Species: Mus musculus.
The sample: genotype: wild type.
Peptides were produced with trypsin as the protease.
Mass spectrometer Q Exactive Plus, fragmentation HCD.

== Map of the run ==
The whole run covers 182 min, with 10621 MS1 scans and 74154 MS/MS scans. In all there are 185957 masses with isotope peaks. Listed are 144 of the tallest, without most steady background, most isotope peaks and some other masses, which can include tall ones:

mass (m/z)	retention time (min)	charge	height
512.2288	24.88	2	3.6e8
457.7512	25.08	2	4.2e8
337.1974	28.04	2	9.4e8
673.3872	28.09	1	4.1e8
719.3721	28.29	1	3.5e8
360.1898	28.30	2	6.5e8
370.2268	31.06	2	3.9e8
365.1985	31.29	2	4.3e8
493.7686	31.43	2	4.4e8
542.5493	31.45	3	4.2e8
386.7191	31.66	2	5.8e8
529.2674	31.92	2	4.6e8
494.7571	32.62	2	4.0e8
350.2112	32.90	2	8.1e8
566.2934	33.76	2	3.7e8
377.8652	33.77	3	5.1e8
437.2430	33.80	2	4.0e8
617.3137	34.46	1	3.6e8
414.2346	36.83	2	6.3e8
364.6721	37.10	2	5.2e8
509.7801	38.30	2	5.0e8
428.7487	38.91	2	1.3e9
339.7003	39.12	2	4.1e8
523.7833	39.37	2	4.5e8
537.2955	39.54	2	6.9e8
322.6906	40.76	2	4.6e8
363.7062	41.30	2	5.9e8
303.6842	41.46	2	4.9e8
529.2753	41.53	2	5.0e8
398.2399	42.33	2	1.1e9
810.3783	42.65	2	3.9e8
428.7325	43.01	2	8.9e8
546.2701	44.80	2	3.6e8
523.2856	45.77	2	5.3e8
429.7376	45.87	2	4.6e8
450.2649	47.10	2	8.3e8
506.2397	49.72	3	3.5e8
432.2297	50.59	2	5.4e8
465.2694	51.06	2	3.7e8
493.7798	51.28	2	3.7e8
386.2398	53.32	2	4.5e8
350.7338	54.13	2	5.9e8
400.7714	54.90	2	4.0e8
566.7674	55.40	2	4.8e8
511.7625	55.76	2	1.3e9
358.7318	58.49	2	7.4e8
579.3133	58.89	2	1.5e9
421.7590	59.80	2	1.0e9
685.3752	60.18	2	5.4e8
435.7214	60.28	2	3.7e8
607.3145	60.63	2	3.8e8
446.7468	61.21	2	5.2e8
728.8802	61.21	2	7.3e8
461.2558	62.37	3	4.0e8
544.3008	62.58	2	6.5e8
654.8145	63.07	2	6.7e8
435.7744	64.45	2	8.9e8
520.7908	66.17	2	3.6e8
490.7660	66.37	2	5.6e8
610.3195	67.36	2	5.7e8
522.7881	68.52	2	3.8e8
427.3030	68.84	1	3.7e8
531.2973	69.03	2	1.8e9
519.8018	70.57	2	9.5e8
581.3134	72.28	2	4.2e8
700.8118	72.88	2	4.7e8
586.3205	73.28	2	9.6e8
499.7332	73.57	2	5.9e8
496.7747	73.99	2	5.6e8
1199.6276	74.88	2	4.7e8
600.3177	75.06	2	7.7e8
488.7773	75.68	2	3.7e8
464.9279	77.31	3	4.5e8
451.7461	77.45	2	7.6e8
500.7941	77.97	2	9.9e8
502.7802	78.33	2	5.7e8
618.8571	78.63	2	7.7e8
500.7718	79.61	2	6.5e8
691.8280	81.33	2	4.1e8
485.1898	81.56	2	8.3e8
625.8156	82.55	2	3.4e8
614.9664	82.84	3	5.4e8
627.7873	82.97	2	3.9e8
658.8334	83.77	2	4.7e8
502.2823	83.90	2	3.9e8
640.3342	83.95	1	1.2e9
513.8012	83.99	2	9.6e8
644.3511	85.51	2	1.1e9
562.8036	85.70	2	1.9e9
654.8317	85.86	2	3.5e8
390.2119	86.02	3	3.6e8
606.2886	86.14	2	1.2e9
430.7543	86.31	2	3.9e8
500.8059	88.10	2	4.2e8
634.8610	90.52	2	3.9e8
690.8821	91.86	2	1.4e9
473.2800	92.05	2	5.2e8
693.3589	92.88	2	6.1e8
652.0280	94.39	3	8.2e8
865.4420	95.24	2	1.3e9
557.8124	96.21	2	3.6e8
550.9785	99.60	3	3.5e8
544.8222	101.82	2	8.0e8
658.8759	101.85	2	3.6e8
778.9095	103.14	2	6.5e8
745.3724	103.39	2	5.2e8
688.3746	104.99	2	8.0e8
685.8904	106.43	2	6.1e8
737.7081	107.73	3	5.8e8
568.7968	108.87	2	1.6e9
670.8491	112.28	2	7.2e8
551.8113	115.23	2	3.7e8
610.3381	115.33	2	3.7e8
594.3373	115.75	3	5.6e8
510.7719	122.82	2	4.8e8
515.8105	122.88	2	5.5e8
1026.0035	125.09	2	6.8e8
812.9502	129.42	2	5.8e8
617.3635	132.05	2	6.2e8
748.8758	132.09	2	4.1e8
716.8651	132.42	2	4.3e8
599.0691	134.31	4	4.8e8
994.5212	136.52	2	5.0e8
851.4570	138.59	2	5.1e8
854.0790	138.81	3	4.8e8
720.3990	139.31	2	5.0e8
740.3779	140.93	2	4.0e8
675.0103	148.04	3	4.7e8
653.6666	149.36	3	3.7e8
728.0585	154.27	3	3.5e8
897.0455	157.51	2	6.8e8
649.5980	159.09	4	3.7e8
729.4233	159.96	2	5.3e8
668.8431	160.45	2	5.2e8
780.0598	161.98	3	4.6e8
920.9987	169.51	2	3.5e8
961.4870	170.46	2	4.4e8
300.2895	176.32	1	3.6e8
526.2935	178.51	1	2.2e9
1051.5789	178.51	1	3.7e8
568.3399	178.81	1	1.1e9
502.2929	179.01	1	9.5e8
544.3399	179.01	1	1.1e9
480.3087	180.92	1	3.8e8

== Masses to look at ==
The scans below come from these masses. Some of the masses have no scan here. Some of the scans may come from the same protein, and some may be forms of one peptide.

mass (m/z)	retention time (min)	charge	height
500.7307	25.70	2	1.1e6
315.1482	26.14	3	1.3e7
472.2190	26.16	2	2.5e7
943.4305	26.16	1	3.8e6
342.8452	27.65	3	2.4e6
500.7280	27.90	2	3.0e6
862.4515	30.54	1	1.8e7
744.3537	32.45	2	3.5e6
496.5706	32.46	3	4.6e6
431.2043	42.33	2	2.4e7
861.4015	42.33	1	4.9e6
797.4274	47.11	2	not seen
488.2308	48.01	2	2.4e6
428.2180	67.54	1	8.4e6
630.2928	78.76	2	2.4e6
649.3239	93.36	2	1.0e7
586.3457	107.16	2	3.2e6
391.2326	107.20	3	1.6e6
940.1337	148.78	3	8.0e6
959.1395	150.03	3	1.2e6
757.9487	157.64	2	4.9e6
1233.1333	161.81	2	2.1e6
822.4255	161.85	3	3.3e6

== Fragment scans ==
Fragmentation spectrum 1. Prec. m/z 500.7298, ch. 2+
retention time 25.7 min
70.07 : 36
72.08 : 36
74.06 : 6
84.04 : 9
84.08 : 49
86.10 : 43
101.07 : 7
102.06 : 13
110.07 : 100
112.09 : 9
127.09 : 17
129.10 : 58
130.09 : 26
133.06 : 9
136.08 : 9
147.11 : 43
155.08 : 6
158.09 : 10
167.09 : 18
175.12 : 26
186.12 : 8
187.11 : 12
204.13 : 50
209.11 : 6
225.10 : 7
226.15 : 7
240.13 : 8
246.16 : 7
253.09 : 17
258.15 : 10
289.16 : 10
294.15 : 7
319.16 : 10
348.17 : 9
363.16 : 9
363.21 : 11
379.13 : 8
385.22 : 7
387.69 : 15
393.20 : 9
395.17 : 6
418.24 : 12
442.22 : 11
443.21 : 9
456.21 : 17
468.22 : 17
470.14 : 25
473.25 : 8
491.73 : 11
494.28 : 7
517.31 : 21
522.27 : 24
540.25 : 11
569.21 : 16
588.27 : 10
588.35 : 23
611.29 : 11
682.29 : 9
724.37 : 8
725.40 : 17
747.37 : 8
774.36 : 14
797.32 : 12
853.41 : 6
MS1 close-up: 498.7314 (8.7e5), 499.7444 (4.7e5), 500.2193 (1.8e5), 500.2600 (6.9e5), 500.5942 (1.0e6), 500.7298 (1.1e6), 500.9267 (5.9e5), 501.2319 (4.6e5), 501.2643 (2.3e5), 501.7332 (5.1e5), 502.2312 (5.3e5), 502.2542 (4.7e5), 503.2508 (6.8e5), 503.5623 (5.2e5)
Call: DC(cam)H(cam)VIDGK
Match probability: 75%
Peak annotations: y1 (147.11), y2 (204.13), y3 (319.16), y6 (725.40), y7++ (443.21), b3 (470.14), b4 (569.21), b5 (682.29), b6 (797.32), y1-H2O (129.10), y1-NH3 (130.09), y2-H2O (186.12), y2-NH3 (187.11), precursor-H2O++ (491.73), imm. V (72.08), imm. K-NH3 (84.08), imm. L/I (86.10), imm. H (110.07)

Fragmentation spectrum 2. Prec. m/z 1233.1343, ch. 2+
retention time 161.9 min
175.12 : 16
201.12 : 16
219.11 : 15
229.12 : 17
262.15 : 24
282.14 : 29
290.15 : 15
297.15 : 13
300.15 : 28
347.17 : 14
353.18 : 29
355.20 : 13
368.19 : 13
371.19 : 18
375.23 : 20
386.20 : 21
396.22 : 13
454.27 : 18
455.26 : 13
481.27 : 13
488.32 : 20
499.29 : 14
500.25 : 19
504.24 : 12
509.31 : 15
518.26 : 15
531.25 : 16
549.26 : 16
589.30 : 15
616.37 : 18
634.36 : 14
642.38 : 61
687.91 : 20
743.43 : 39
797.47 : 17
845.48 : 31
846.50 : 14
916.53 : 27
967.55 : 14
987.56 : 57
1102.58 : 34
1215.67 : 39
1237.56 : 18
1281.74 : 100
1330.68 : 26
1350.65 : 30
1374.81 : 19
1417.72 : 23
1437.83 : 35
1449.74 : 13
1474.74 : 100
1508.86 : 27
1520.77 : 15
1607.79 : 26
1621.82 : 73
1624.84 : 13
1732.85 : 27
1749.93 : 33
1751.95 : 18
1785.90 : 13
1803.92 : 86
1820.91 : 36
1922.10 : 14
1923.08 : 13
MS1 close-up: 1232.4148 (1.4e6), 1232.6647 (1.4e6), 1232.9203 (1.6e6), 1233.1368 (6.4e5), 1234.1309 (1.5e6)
Call: ALSGGLYPVSAVLC(cam)DDEIMLTIK
Match probability: 90%
Peak annotations: y10 (1237.56), y11 (1350.65), y12 (1449.74), y13 (1520.77), y14 (1607.79), y16 (1803.92), b5 (386.20), b6 (499.29), y16-H2O (1785.90), b5-H2O (368.19), b6-H2O (481.27)

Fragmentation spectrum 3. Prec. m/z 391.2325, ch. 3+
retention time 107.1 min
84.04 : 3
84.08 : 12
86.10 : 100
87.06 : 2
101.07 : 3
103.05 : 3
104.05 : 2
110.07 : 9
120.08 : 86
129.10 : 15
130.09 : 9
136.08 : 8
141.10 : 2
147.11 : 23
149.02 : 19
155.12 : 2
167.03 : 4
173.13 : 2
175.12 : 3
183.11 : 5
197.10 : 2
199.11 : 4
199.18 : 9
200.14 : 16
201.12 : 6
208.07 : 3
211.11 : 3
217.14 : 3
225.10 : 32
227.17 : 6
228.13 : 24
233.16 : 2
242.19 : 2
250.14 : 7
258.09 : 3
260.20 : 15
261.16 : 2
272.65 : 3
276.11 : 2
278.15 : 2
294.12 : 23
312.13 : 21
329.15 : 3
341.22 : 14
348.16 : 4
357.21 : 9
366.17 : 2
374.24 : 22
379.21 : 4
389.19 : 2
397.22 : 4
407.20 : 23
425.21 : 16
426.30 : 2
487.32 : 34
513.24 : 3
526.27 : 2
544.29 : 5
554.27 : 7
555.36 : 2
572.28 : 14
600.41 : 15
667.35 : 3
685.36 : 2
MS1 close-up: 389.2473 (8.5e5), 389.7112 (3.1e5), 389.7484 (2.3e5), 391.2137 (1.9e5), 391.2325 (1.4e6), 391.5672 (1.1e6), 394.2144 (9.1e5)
Call: SHSIFLINIK
Match probability: 99%
Peak annotations: y1 (147.11), y2 (260.20), y3 (374.24), y4 (487.32), y5 (600.41), b2 (225.10), b3 (312.13), b4 (425.21), b5 (572.28), b6 (685.36), y1-H2O (129.10), y1-NH3 (130.09), y2-H2O (242.19), y3-NH3 (357.21), b3-H2O (294.12), b4-H2O (407.20), b5-H2O (554.27), b6-H2O (667.35), a2 (197.10), a4 (397.22), a5 (544.29), int SI-CO (173.13), int SI-H2O (183.11), int LI-CO (199.18), int IN-CO (200.14), int SI (201.12), int LI (227.17), int IN (228.13), int IF-CO (233.16), int IF (261.16), int LIN (341.22), imm. K-NH3 (84.08), imm. L/I (86.10), imm. N (87.06), imm. H (110.07), imm. F (120.08)

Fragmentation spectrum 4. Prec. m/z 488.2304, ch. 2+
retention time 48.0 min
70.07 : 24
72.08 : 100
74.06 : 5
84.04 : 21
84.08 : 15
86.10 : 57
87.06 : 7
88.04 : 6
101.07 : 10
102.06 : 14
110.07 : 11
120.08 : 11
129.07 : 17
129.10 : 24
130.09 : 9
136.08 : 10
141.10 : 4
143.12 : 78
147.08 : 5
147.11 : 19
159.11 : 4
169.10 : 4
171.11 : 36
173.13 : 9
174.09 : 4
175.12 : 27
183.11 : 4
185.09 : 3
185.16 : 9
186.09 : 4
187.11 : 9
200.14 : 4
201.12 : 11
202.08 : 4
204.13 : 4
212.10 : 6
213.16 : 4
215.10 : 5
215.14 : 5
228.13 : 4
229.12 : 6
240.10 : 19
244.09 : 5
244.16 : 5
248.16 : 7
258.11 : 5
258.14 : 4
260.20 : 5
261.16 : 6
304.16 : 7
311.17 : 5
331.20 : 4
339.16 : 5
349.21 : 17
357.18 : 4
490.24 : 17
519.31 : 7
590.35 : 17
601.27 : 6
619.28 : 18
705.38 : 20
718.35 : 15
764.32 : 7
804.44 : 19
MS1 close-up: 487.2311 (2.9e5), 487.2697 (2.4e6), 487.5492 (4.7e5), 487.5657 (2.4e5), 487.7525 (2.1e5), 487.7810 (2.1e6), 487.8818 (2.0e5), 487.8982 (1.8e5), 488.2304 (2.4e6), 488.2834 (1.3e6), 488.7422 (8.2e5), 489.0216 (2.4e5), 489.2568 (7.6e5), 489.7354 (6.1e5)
Call: EQVEWER
Match probability: 98%
Peak annotations: y1 (175.12), y2 (304.16), y3 (490.24), y4 (619.28), y5 (718.35), b2 (258.11), b3 (357.18), y4-H2O (601.27), b2-H2O (240.10), b3-H2O (339.16), a1 (102.06), imm. V (72.08), imm. E-H2O (84.04), imm. Q (101.07)

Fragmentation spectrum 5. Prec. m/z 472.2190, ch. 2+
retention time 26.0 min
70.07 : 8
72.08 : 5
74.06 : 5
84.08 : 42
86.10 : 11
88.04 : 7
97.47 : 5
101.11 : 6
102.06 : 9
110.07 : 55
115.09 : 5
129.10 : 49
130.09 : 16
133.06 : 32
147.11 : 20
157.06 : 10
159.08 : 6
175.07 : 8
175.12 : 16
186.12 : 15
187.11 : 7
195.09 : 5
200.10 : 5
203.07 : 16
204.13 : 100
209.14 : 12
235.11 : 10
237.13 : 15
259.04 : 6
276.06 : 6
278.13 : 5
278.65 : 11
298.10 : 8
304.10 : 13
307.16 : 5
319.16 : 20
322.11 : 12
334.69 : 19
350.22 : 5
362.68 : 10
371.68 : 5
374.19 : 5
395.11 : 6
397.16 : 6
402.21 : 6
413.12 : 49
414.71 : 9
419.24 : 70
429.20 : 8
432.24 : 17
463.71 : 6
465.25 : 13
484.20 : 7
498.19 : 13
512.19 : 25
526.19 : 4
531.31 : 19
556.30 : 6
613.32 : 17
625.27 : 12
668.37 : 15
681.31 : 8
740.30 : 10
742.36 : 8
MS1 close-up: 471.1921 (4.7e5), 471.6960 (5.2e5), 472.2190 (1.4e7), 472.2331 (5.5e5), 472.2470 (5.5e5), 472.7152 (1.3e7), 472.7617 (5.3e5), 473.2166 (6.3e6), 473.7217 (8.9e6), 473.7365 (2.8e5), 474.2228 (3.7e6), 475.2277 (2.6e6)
Call: DC(cam)HVIDGK
Match probability: 99%
Peak annotations: y1 (147.11), y2 (204.13), y3 (319.16), y4 (432.24), y5 (531.31), y6 (668.37), y6++ (334.69), y7++ (414.71), b2 (276.06), b3 (413.12), b4 (512.19), b5 (625.27), b6 (740.30), y1-H2O (129.10), y1-NH3 (130.09), y2-H2O (186.12), y2-NH3 (187.11), b3-H2O (395.11), a1 (88.04), a4 (484.20), precursor-NH3++ (463.71), int HV-CO (209.14), int HV (237.13), int C(cam)H (298.10), int HVI (350.22), int C(cam)HV (397.16), int HVID (465.25), imm. V (72.08), imm. K-NH3 (84.08), imm. L/I (86.10), imm. K (101.11), imm. H (110.07)
Probable co-eluting peptide: SDEGHPFR/2 at m/z 472.72, with y1 (175.12), b2 (203.07), y3 (419.24), b5 (526.19), y4 (556.30), y5 (613.32), y6 (742.36)

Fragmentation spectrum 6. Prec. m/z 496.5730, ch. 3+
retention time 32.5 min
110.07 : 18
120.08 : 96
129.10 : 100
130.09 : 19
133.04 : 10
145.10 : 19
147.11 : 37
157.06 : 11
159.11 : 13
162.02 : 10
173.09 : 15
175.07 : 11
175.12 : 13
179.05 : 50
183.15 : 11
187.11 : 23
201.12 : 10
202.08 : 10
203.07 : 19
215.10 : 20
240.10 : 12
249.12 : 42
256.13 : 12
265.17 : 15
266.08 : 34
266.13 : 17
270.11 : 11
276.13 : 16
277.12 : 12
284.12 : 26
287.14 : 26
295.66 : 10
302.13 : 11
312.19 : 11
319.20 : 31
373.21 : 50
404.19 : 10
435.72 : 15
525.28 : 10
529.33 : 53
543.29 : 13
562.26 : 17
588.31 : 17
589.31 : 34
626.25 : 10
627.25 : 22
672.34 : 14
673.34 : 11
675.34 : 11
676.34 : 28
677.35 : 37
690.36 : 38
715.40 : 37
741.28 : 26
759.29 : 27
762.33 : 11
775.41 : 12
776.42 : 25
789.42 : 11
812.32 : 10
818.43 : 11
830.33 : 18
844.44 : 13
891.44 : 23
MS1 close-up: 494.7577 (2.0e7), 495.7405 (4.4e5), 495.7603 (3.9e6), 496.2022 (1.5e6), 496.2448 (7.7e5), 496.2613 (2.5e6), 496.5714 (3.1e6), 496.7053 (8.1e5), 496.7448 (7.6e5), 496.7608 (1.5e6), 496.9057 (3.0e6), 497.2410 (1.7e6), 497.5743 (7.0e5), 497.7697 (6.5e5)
Call: EDRNEDAEPITAK
Match probability: 99%
Peak annotations: y1 (147.11), y3 (319.20), y5 (529.33), y5++ (265.17), y8 (844.44), b6 (759.29), b7 (830.33), y1-H2O (129.10), y1-NH3 (130.09), y2-NH3 (201.12), b5-H2O (626.25), b6-H2O (741.28), b7-H2O (812.32)

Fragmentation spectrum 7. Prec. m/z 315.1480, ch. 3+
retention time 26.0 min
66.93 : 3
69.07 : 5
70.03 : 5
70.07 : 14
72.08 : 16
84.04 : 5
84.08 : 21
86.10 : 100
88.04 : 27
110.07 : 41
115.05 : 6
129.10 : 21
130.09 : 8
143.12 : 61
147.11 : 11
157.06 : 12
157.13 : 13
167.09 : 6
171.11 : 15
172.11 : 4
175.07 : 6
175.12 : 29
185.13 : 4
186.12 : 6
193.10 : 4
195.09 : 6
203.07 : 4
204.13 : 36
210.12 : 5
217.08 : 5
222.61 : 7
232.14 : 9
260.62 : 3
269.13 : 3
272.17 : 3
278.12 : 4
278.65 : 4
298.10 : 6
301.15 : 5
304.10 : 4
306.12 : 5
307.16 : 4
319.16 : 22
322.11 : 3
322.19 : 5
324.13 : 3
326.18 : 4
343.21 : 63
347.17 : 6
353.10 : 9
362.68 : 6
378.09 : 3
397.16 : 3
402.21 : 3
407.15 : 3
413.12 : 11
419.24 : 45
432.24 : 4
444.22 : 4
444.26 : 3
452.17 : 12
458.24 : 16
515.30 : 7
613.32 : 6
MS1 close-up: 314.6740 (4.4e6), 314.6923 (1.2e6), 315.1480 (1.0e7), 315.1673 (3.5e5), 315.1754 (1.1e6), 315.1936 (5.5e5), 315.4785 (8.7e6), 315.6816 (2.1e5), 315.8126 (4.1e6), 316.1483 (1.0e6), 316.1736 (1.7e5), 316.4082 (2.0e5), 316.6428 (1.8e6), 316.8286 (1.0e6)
The same neutral mass as scan 5, at another charge and at about the same time. Recurring here: scan 5's b3, y1, y2, y3 and y4.
Call: DC(cam)HVIDGK
Match probability: 99%
Peak annotations: y1 (147.11), y2 (204.13), y3 (319.16), y4 (432.24), b3 (413.12), y1-H2O (129.10), y1-NH3 (130.09), y2-H2O (186.12), y3-H2O (301.15), y6-NH3++ (326.18), a1 (88.04), int C(cam)HV (397.16), imm. V (72.08), imm. K-NH3 (84.08), imm. L/I (86.10), imm. H (110.07)

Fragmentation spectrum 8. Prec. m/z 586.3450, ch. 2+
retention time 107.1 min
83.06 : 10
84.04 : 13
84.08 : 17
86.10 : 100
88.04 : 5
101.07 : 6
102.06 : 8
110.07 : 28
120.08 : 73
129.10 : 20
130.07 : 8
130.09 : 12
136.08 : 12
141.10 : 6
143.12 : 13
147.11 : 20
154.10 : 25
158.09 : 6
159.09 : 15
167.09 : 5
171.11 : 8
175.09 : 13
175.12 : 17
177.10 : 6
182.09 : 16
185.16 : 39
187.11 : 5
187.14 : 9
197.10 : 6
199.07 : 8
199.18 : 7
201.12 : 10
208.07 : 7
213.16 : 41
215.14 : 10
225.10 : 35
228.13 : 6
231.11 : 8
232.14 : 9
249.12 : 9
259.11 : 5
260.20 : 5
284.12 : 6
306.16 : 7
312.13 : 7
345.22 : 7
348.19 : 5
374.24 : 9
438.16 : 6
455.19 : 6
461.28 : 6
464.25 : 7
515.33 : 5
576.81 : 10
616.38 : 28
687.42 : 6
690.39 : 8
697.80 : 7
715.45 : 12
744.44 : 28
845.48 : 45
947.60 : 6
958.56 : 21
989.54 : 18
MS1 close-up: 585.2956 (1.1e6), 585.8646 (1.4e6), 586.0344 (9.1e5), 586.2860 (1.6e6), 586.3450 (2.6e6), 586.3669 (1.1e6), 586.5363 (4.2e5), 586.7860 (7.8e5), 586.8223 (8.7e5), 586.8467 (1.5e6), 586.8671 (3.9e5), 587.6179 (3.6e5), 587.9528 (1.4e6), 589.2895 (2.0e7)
The same neutral mass as scan 3, in a different charge state and at about the same time. Shared peaks include that scan's b2, b3, y1, y2 and y3.
Call: SHSIFLINIK
Match probability: 99%
Peak annotations: y1 (147.11), y2 (260.20), y3 (374.24), y8 (947.60), b2 (225.10), b3 (312.13), y1-H2O (129.10), y1-NH3 (130.09), a2 (197.10), int SIF (348.19), int SIFL (461.28), imm. K-NH3 (84.08), imm. L/I (86.10), imm. H (110.07), imm. F (120.08)
Probable co-eluting peptide: VLITGATGLLGR/2 at m/z 585.86, with y1 (175.12), b2 (213.16), y2 (232.14), y3 (345.22), y5 (515.33), y6 (616.38), y7 (687.42), y8 (744.44), y9 (845.48), y10 (958.56)

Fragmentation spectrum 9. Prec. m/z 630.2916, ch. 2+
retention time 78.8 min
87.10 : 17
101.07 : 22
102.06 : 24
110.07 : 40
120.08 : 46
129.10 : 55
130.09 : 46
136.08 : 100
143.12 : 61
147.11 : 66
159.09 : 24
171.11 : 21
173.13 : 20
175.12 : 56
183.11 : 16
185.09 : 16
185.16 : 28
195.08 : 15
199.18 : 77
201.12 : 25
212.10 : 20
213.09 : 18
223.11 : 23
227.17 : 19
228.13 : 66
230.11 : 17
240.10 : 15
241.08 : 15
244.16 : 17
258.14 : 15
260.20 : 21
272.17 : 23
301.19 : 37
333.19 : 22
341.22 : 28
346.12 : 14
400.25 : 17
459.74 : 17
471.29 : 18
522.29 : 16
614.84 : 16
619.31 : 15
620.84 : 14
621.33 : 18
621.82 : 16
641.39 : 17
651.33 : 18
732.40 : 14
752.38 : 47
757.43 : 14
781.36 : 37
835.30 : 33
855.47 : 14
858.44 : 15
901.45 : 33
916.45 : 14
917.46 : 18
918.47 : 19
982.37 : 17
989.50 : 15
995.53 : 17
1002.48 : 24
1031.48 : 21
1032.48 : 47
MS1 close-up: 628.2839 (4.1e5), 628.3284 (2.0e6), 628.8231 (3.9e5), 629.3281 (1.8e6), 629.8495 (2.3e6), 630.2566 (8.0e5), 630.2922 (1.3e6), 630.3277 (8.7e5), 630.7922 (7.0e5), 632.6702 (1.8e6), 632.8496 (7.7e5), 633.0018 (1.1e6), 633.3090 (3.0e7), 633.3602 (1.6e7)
Call: QESYTEDFIK
Match probability: 99%
Peak annotations: y1 (147.11), y2 (260.20), y4 (522.29), y5 (651.33), y6 (752.38), y8 (1002.48), y1-H2O (129.10), y1-NH3 (130.09), b2-H2O (240.10), b2-NH3 (241.08), b7-H2O (835.30), b8-H2O (982.37), a1 (101.07), a2 (230.11), int TED (346.12), imm. E (102.06), imm. F (120.08), imm. Y (136.08)

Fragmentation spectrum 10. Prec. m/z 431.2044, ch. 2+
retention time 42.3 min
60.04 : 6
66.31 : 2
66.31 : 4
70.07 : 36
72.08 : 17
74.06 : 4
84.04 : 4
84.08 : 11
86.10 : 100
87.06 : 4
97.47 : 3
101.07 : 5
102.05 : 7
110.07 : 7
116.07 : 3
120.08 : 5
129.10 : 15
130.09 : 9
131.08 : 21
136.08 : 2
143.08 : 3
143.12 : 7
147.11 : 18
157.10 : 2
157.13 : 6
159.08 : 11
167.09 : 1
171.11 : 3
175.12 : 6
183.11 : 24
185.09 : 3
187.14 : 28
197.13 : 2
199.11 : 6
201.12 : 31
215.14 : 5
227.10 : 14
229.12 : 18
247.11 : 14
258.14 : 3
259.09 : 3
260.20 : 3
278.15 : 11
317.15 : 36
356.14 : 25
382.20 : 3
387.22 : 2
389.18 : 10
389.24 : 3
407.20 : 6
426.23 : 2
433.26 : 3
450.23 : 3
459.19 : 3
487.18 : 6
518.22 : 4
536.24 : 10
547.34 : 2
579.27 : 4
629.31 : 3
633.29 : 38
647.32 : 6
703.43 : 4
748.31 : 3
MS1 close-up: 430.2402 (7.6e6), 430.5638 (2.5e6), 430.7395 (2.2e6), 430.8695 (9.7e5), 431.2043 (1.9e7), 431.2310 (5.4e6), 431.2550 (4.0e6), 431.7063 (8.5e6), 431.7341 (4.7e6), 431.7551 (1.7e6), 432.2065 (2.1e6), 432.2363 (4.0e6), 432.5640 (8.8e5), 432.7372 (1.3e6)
Call: LDPEEMK
Match probability: 99%
Peak annotations: y1 (147.11), y2 (278.15), y3 (407.20), y4 (536.24), y5 (633.29), y5++ (317.15), y6 (748.31), b2 (229.12), y1-H2O (129.10), y1-NH3 (130.09), y3-H2O (389.18), y4-H2O (518.22), a2 (201.12), int PE-CO (199.11), int PE (227.10), int EE (259.09), int PEE (356.14), int PEEM (487.18), imm. P (70.07), imm. E-H2O (84.04), imm. K-NH3 (84.08), imm. L/I (86.10), imm. E (102.05)

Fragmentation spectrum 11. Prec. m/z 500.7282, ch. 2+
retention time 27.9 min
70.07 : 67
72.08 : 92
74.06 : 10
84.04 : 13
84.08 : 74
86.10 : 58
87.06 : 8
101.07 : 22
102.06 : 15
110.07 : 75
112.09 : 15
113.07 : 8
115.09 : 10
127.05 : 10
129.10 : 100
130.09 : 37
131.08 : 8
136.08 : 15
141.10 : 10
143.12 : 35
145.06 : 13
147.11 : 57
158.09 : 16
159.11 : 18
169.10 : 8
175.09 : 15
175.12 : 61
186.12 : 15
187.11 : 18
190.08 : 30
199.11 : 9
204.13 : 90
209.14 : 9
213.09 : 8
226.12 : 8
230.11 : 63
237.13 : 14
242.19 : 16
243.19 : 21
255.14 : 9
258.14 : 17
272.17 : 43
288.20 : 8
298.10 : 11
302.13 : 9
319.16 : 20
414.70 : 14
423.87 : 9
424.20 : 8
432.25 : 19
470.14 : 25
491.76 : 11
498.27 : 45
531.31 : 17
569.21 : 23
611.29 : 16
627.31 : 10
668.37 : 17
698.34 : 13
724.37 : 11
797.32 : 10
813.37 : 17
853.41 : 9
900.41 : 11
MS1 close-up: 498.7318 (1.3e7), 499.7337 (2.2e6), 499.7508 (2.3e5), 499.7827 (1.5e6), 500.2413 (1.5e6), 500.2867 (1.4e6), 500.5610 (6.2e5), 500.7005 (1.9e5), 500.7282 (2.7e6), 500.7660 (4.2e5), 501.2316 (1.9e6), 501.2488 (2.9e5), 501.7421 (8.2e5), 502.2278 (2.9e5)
Compared with scan 5, this peptide measures about 57.02 Da heavier. Shared peaks include that scan's y1, y2, y3, y4, y5, y6 and y7++. Moved by the same mass: that scan's b3 to 470.14, b4 to 569.21, b6 to 797.32.
Call: (cam)-DC(cam)HVIDGK
Match probability: 80%
Runners-up: D(cam)C(cam)HVIDGK (confidence 10%)
The site of the modification is ambiguous.
Peak annotations (best match): y1 (147.11), y2 (204.13), y3 (319.16), y4 (432.25), y5 (531.31), y6 (668.37), y7++ (414.70), b3 (470.14), b4 (569.21), b6 (797.32), y1-H2O (129.10), y1-NH3 (130.09), y2-H2O (186.12), y2-NH3 (187.11), y3-NH3 (302.13), a1 (145.06), imm. V (72.08), imm. K-NH3 (84.08), imm. L/I (86.10), imm. H (110.07)

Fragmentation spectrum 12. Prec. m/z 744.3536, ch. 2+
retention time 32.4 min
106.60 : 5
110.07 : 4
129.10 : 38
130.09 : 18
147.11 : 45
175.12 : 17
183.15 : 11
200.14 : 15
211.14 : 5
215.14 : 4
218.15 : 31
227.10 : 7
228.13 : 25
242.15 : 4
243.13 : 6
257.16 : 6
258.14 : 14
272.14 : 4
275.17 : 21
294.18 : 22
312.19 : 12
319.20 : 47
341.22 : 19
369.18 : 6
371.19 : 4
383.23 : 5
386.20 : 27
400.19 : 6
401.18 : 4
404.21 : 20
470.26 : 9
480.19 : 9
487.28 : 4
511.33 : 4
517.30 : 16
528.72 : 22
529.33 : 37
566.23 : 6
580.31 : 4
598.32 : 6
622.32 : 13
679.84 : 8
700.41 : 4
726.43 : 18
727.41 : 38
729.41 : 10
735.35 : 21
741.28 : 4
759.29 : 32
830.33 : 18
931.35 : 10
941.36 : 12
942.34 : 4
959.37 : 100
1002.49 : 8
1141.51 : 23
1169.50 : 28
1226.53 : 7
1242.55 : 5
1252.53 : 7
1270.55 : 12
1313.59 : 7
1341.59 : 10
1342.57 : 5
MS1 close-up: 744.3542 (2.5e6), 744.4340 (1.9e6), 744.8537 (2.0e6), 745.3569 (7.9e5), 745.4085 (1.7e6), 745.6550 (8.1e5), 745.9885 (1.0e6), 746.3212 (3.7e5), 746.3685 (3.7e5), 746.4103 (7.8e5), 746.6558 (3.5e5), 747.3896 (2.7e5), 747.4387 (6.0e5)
Same neutral mass as scan 6, in a different charge state and at about the same time. Recurring here: that scan's b6, b7, y1, y3 and y5.
Call: EDRNEDAEPITAK
Match probability: 99%
Peak annotations: y1 (147.11), y2 (218.15), y3 (319.20), y5 (529.33), y7 (729.41), y11++ (622.32), y12++ (679.84), b3 (401.18), b6 (759.29), b7 (830.33), b8 (959.37), b8++ (480.19), b9++ (528.72), b10 (1169.50), b11 (1270.55), b12 (1341.59), y1-H2O (129.10), y1-NH3 (130.09), y2-H2O (200.14), y5-H2O (511.33), b6-H2O (741.28), b8-H2O (941.36), b8-NH3 (942.34), a10 (1141.51), a12 (1313.59), precursor-H2O++ (735.35), int PI-CO (183.15), int PI (211.14), int IT (215.14), int EP (227.10), int DR (272.14), int PIT-H2O (294.18), int PIT (312.19), int PITA (383.23)

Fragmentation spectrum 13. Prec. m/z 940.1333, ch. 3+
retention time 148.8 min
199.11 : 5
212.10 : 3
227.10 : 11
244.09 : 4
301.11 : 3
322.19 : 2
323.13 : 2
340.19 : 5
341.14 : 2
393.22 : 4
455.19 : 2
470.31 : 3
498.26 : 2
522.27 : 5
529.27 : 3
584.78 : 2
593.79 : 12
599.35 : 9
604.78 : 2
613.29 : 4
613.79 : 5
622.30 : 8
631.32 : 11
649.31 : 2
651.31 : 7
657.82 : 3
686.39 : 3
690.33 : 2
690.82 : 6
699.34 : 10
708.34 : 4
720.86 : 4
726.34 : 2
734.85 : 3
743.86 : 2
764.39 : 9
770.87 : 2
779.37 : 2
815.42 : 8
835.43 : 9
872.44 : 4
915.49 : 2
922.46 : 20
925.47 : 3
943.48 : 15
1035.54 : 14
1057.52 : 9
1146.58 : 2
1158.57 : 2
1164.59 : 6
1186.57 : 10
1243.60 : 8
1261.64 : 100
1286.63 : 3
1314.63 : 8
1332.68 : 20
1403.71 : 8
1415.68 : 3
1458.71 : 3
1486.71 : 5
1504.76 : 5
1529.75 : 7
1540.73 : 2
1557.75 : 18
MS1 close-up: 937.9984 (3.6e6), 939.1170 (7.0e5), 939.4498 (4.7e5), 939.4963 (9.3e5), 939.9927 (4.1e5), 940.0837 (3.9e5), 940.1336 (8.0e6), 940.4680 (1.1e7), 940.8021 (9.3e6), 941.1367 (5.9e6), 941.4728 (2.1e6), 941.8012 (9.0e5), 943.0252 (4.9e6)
Call: RLSLESEGANEGATAAPELSALEEAFR
Match probability: 99%
Peak annotations: y2 (322.19), y3 (393.22), y4 (522.27), y5 (651.31), y6 (764.39), y7 (835.43), y8 (922.46), y9 (1035.54), y10 (1164.59), y11 (1261.64), y11++ (631.32), y12 (1332.68), y13 (1403.71), y14 (1504.76), b4 (470.31), b5 (599.35), b6 (686.39), b7 (815.42), b8 (872.44), b9 (943.48), b10 (1057.52), b10++ (529.27), b11 (1186.57), b11++ (593.79), b12++ (622.30), b13 (1314.63), b13++ (657.82), b14 (1415.68), b14++ (708.34), b15 (1486.71), b15++ (743.86), b16 (1557.75), b16++ (779.37), y10-H2O (1146.58), b9-H2O (925.47), b11-H2O++ (584.78), b12-H2O++ (613.29), b12-NH3++ (613.79), b13-NH3++ (649.31), b14-H2O++ (699.34), b15-H2O++ (734.85), b16-NH3 (1540.73), b16-NH3++ (770.87), a9 (915.49), a11 (1158.57), a13 (1286.63), a15 (1458.71), a16 (1529.75), int PE-CO (199.11), int PE (227.10), int NE (244.09), int NEG (301.11), int PEL (340.19), int PELSA (498.26)

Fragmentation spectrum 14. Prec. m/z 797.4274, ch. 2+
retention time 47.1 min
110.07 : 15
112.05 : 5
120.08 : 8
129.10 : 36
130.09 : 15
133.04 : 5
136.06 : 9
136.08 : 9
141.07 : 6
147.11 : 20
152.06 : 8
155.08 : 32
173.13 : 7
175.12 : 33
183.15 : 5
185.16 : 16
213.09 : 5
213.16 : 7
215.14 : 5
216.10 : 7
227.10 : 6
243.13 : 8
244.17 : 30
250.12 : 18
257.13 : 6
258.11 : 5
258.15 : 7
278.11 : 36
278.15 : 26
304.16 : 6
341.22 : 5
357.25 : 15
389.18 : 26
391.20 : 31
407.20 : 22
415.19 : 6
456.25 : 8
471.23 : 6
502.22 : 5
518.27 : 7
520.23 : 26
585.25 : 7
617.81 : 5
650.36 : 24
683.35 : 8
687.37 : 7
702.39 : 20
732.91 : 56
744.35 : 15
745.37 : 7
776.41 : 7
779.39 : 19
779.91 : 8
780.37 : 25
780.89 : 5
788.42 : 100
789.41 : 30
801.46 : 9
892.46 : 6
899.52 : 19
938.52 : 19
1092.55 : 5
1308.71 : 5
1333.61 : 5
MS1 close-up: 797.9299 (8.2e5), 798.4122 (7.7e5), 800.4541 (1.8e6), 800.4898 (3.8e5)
Call: ERELQHVALGGAGTR
Match probability: 99%
Peak annotations: y1 (175.12), y6 (518.27), y8 (702.39), y9 (801.46), y10 (938.52), y13 (1308.71), y14++ (732.91), b3 (415.19), b7 (892.46), precursor-H2O++ (788.42), int VALG (341.22), imm. H (110.07)

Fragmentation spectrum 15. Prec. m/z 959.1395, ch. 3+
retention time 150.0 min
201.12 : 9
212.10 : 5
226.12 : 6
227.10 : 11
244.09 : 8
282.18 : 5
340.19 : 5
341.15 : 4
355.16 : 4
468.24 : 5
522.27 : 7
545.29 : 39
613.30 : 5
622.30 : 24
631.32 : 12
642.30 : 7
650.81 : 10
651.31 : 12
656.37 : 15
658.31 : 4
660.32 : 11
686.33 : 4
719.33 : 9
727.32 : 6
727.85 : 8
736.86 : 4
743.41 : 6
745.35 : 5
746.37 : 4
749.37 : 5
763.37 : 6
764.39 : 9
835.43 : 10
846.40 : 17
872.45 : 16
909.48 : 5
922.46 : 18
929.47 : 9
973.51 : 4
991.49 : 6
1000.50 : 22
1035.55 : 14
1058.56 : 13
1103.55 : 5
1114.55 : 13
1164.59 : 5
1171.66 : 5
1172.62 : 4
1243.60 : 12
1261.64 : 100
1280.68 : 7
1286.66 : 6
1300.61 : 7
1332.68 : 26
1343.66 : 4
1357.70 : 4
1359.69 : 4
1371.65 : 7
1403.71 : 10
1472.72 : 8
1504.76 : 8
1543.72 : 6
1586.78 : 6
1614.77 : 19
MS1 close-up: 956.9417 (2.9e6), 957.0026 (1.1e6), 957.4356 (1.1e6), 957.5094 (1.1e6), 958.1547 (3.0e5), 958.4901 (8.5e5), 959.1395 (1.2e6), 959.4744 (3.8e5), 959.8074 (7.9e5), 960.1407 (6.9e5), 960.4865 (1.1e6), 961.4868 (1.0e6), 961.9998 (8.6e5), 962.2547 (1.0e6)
Call: (cam)-RLSLESEGANEGATAAPELSALEEAFR
Match probability: 40%
Runners-up: RLSLE(cam)SEGANEGATAAPELSALEEAFR (confidence 10%)
The site of the modification is ambiguous.
Peak annotations (best match): y4 (522.27), y5 (651.31), y6 (764.39), y7 (835.43), y8 (922.46), y9 (1035.55), y10 (1164.59), y11 (1261.64), y11++ (631.32), y12 (1332.68), y13 (1403.71), y14 (1504.76), b5 (656.37), b6 (743.41), b7 (872.45), b8 (929.47), b9 (1000.50), b10 (1114.55), b11 (1243.60), b11++ (622.30), b12 (1300.61), b12++ (650.81), b13 (1371.65), b13++ (686.33), b14++ (736.86), b15 (1543.72), b16 (1614.77), b11-H2O++ (613.30), b12-NH3++ (642.30), b14-H2O++ (727.85), b15-H2O++ (763.37), a13 (1343.66), a16 (1586.78), int LS (201.12), int PE (227.10), int NE (244.09), int PEL (340.19)

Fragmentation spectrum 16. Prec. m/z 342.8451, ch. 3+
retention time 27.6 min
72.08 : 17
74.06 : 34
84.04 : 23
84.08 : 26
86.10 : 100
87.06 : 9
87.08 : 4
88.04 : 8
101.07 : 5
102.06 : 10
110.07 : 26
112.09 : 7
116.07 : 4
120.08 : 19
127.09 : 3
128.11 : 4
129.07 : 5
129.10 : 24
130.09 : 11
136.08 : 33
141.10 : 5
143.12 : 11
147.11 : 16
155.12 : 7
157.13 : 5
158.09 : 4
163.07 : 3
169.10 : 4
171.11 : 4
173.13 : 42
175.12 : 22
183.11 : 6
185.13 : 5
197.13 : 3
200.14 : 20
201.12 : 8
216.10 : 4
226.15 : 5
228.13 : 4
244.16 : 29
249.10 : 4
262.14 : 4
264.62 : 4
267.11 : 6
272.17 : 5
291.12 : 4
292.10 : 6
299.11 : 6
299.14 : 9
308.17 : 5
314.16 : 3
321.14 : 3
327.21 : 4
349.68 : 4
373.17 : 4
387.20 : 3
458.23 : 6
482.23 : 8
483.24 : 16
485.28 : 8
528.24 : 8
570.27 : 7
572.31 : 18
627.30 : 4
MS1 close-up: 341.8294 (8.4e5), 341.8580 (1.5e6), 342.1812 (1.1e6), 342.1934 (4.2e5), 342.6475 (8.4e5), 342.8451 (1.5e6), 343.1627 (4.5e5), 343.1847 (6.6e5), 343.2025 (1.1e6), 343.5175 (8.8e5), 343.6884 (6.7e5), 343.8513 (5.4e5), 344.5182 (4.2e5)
Call: TNLAVHEDK
Match probability: 99%
Peak annotations: y1 (147.11), y1++ (74.06), y2 (262.14), y4 (528.24), y4++ (264.62), y5 (627.30), y5++ (314.16), y6++ (349.68), b2 (216.10), y1-H2O (129.10), y1-NH3 (130.09), y3-H2O (373.17), int AVH (308.17), imm. V (72.08), imm. E-H2O (84.04), imm. K-NH3 (84.08), imm. L/I (86.10), imm. N (87.06), imm. D (88.04), imm. E (102.06), imm. H (110.07)

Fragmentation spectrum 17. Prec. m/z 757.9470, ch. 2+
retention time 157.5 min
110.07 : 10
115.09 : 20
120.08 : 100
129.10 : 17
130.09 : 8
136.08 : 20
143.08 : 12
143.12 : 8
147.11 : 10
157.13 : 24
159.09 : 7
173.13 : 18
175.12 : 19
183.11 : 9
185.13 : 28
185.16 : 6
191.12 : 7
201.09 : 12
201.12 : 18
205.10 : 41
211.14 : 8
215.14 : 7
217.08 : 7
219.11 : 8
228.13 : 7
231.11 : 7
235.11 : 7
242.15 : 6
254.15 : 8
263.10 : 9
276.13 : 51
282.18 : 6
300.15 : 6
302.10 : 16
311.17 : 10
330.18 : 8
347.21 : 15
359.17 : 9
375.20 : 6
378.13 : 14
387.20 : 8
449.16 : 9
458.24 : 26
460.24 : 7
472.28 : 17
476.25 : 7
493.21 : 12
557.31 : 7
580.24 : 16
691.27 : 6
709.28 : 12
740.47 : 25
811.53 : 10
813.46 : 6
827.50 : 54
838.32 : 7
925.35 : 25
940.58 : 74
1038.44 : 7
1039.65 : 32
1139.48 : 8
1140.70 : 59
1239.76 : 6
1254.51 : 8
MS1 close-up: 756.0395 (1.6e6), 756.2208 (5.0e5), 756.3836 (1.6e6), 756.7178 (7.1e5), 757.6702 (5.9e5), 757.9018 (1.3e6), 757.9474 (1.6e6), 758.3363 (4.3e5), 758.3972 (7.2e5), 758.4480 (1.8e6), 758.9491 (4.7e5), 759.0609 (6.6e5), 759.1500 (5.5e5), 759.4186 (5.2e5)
Call: FGAVTVISPLELIR
Match probability: 90%
Peak annotations: y1 (175.12), y6 (740.47), y7 (827.50), y8 (940.58), y9 (1039.65), y10 (1140.70), y11 (1239.76), b2 (205.10), b3 (276.13), b4 (375.20), b5 (476.25), b5-H2O (458.24), b6-H2O (557.31), a4 (347.21), int VT-CO (173.13), int VT-H2O (183.11), int VT (201.12), int PL (211.14), int GAV (228.13), imm. F (120.08)

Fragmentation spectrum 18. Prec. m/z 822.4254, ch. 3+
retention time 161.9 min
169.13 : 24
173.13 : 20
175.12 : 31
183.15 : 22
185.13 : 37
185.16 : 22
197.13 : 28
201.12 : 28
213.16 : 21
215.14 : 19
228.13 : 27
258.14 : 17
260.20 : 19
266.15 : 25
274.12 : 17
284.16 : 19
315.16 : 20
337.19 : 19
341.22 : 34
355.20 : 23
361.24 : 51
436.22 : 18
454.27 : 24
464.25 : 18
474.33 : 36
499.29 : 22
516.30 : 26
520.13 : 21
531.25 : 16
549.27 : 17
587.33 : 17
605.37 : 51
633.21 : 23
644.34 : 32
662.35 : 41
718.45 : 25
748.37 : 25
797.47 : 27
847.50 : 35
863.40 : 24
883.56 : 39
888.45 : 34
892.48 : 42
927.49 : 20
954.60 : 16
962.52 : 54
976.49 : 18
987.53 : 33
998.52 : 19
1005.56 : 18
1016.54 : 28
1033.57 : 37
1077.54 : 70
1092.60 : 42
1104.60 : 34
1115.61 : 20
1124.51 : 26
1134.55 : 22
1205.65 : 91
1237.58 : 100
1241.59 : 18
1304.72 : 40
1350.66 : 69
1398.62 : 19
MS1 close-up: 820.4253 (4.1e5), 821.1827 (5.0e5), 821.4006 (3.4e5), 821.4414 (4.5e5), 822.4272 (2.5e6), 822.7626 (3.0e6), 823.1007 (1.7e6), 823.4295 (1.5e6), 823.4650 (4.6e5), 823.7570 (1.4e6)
Same neutral mass as scan 2, at another charge and at about the same time. The peaks in common include scan 2's b6, y10 and y11.
Call: ALSGGLYPVSAVLC(cam)DDEIMLTIK
Match probability: 99%
Peak annotations: y2 (260.20), y3 (361.24), y4 (474.33), y5 (605.37), y6 (718.45), y7 (847.50), y8 (962.52), y9 (1077.54), y10 (1237.58), y11 (1350.66), b2 (185.13), b6 (499.29), b7 (662.35), b11 (1016.54), b12 (1115.61), b7-H2O (644.34), b10-H2O (927.49), b11-H2O (998.52), int GGL (228.13), int LSG (258.14), int PVS-H2O (266.15), int PVS (284.16), int LSGG (315.16), int PVSA (355.20), int C(cam)DDE (520.13)

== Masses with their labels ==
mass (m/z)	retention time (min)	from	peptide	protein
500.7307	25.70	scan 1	DC(cam)H(cam)VIDGK (uncertain)	Tppp, if the peptide is right
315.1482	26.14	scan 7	DC(cam)HVIDGK	Tppp
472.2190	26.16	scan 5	DC(cam)HVIDGK	Tppp
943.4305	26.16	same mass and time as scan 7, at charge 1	DC(cam)HVIDGK	Tppp
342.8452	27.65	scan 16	TNLAVHEDK	Kif5c
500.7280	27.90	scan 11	(cam)-DC(cam)HVIDGK (site uncertain)	Tppp
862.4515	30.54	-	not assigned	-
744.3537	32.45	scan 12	EDRNEDAEPITAK	Enah
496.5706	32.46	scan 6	EDRNEDAEPITAK	Enah
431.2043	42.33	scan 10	LDPEEMK	Tomm5
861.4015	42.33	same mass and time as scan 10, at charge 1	LDPEEMK	Tomm5
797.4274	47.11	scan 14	ERELQHVALGGAGTR	Scamp3
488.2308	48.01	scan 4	EQVEWER	Enah
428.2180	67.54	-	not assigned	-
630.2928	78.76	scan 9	QESYTEDFIK	Mrps9
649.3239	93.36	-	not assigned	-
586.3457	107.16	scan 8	SHSIFLINIK	Kif5c (or a close relative)
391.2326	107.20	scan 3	SHSIFLINIK	Kif5c (or a close relative)
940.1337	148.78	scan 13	RLSLESEGANEGATAAPELSALEEAFR	Tppp
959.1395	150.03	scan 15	(cam)-RLSLESEGANEGATAAPELSALEEAFR (only a guess)	Tppp, if the peptide is right
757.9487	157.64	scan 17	FGAVTVISPLELIR	Slc25a40
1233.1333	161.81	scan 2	ALSGGLYPVSAVLC(cam)DDEIMLTIK	Oat
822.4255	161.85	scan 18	ALSGGLYPVSAVLC(cam)DDEIMLTIK	Oat

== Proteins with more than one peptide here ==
- Scans 3, 8 and 16: 2 peptides of Kinesin heavy chain isoform 5C (Kif5c, P28738). These scans cover residues 152-160 and 205-214 of its 956 residues. 1 of the peptides could also come from a close relative.
- Scans 4, 6 and 12: 2 peptides of Protein enabled homolog (Enah, Q03173). These scans cover residues 244-250 and 703-715 of its 802 residues.
- Scans 5, 7, 11 and 13: 2 peptides of Tubulin polymerization-promoting protein (Tppp, Q7TQD2). These scans cover residues 29-55 and 81-88 of its 218 residues. Scans 1 and 15 may belong here too.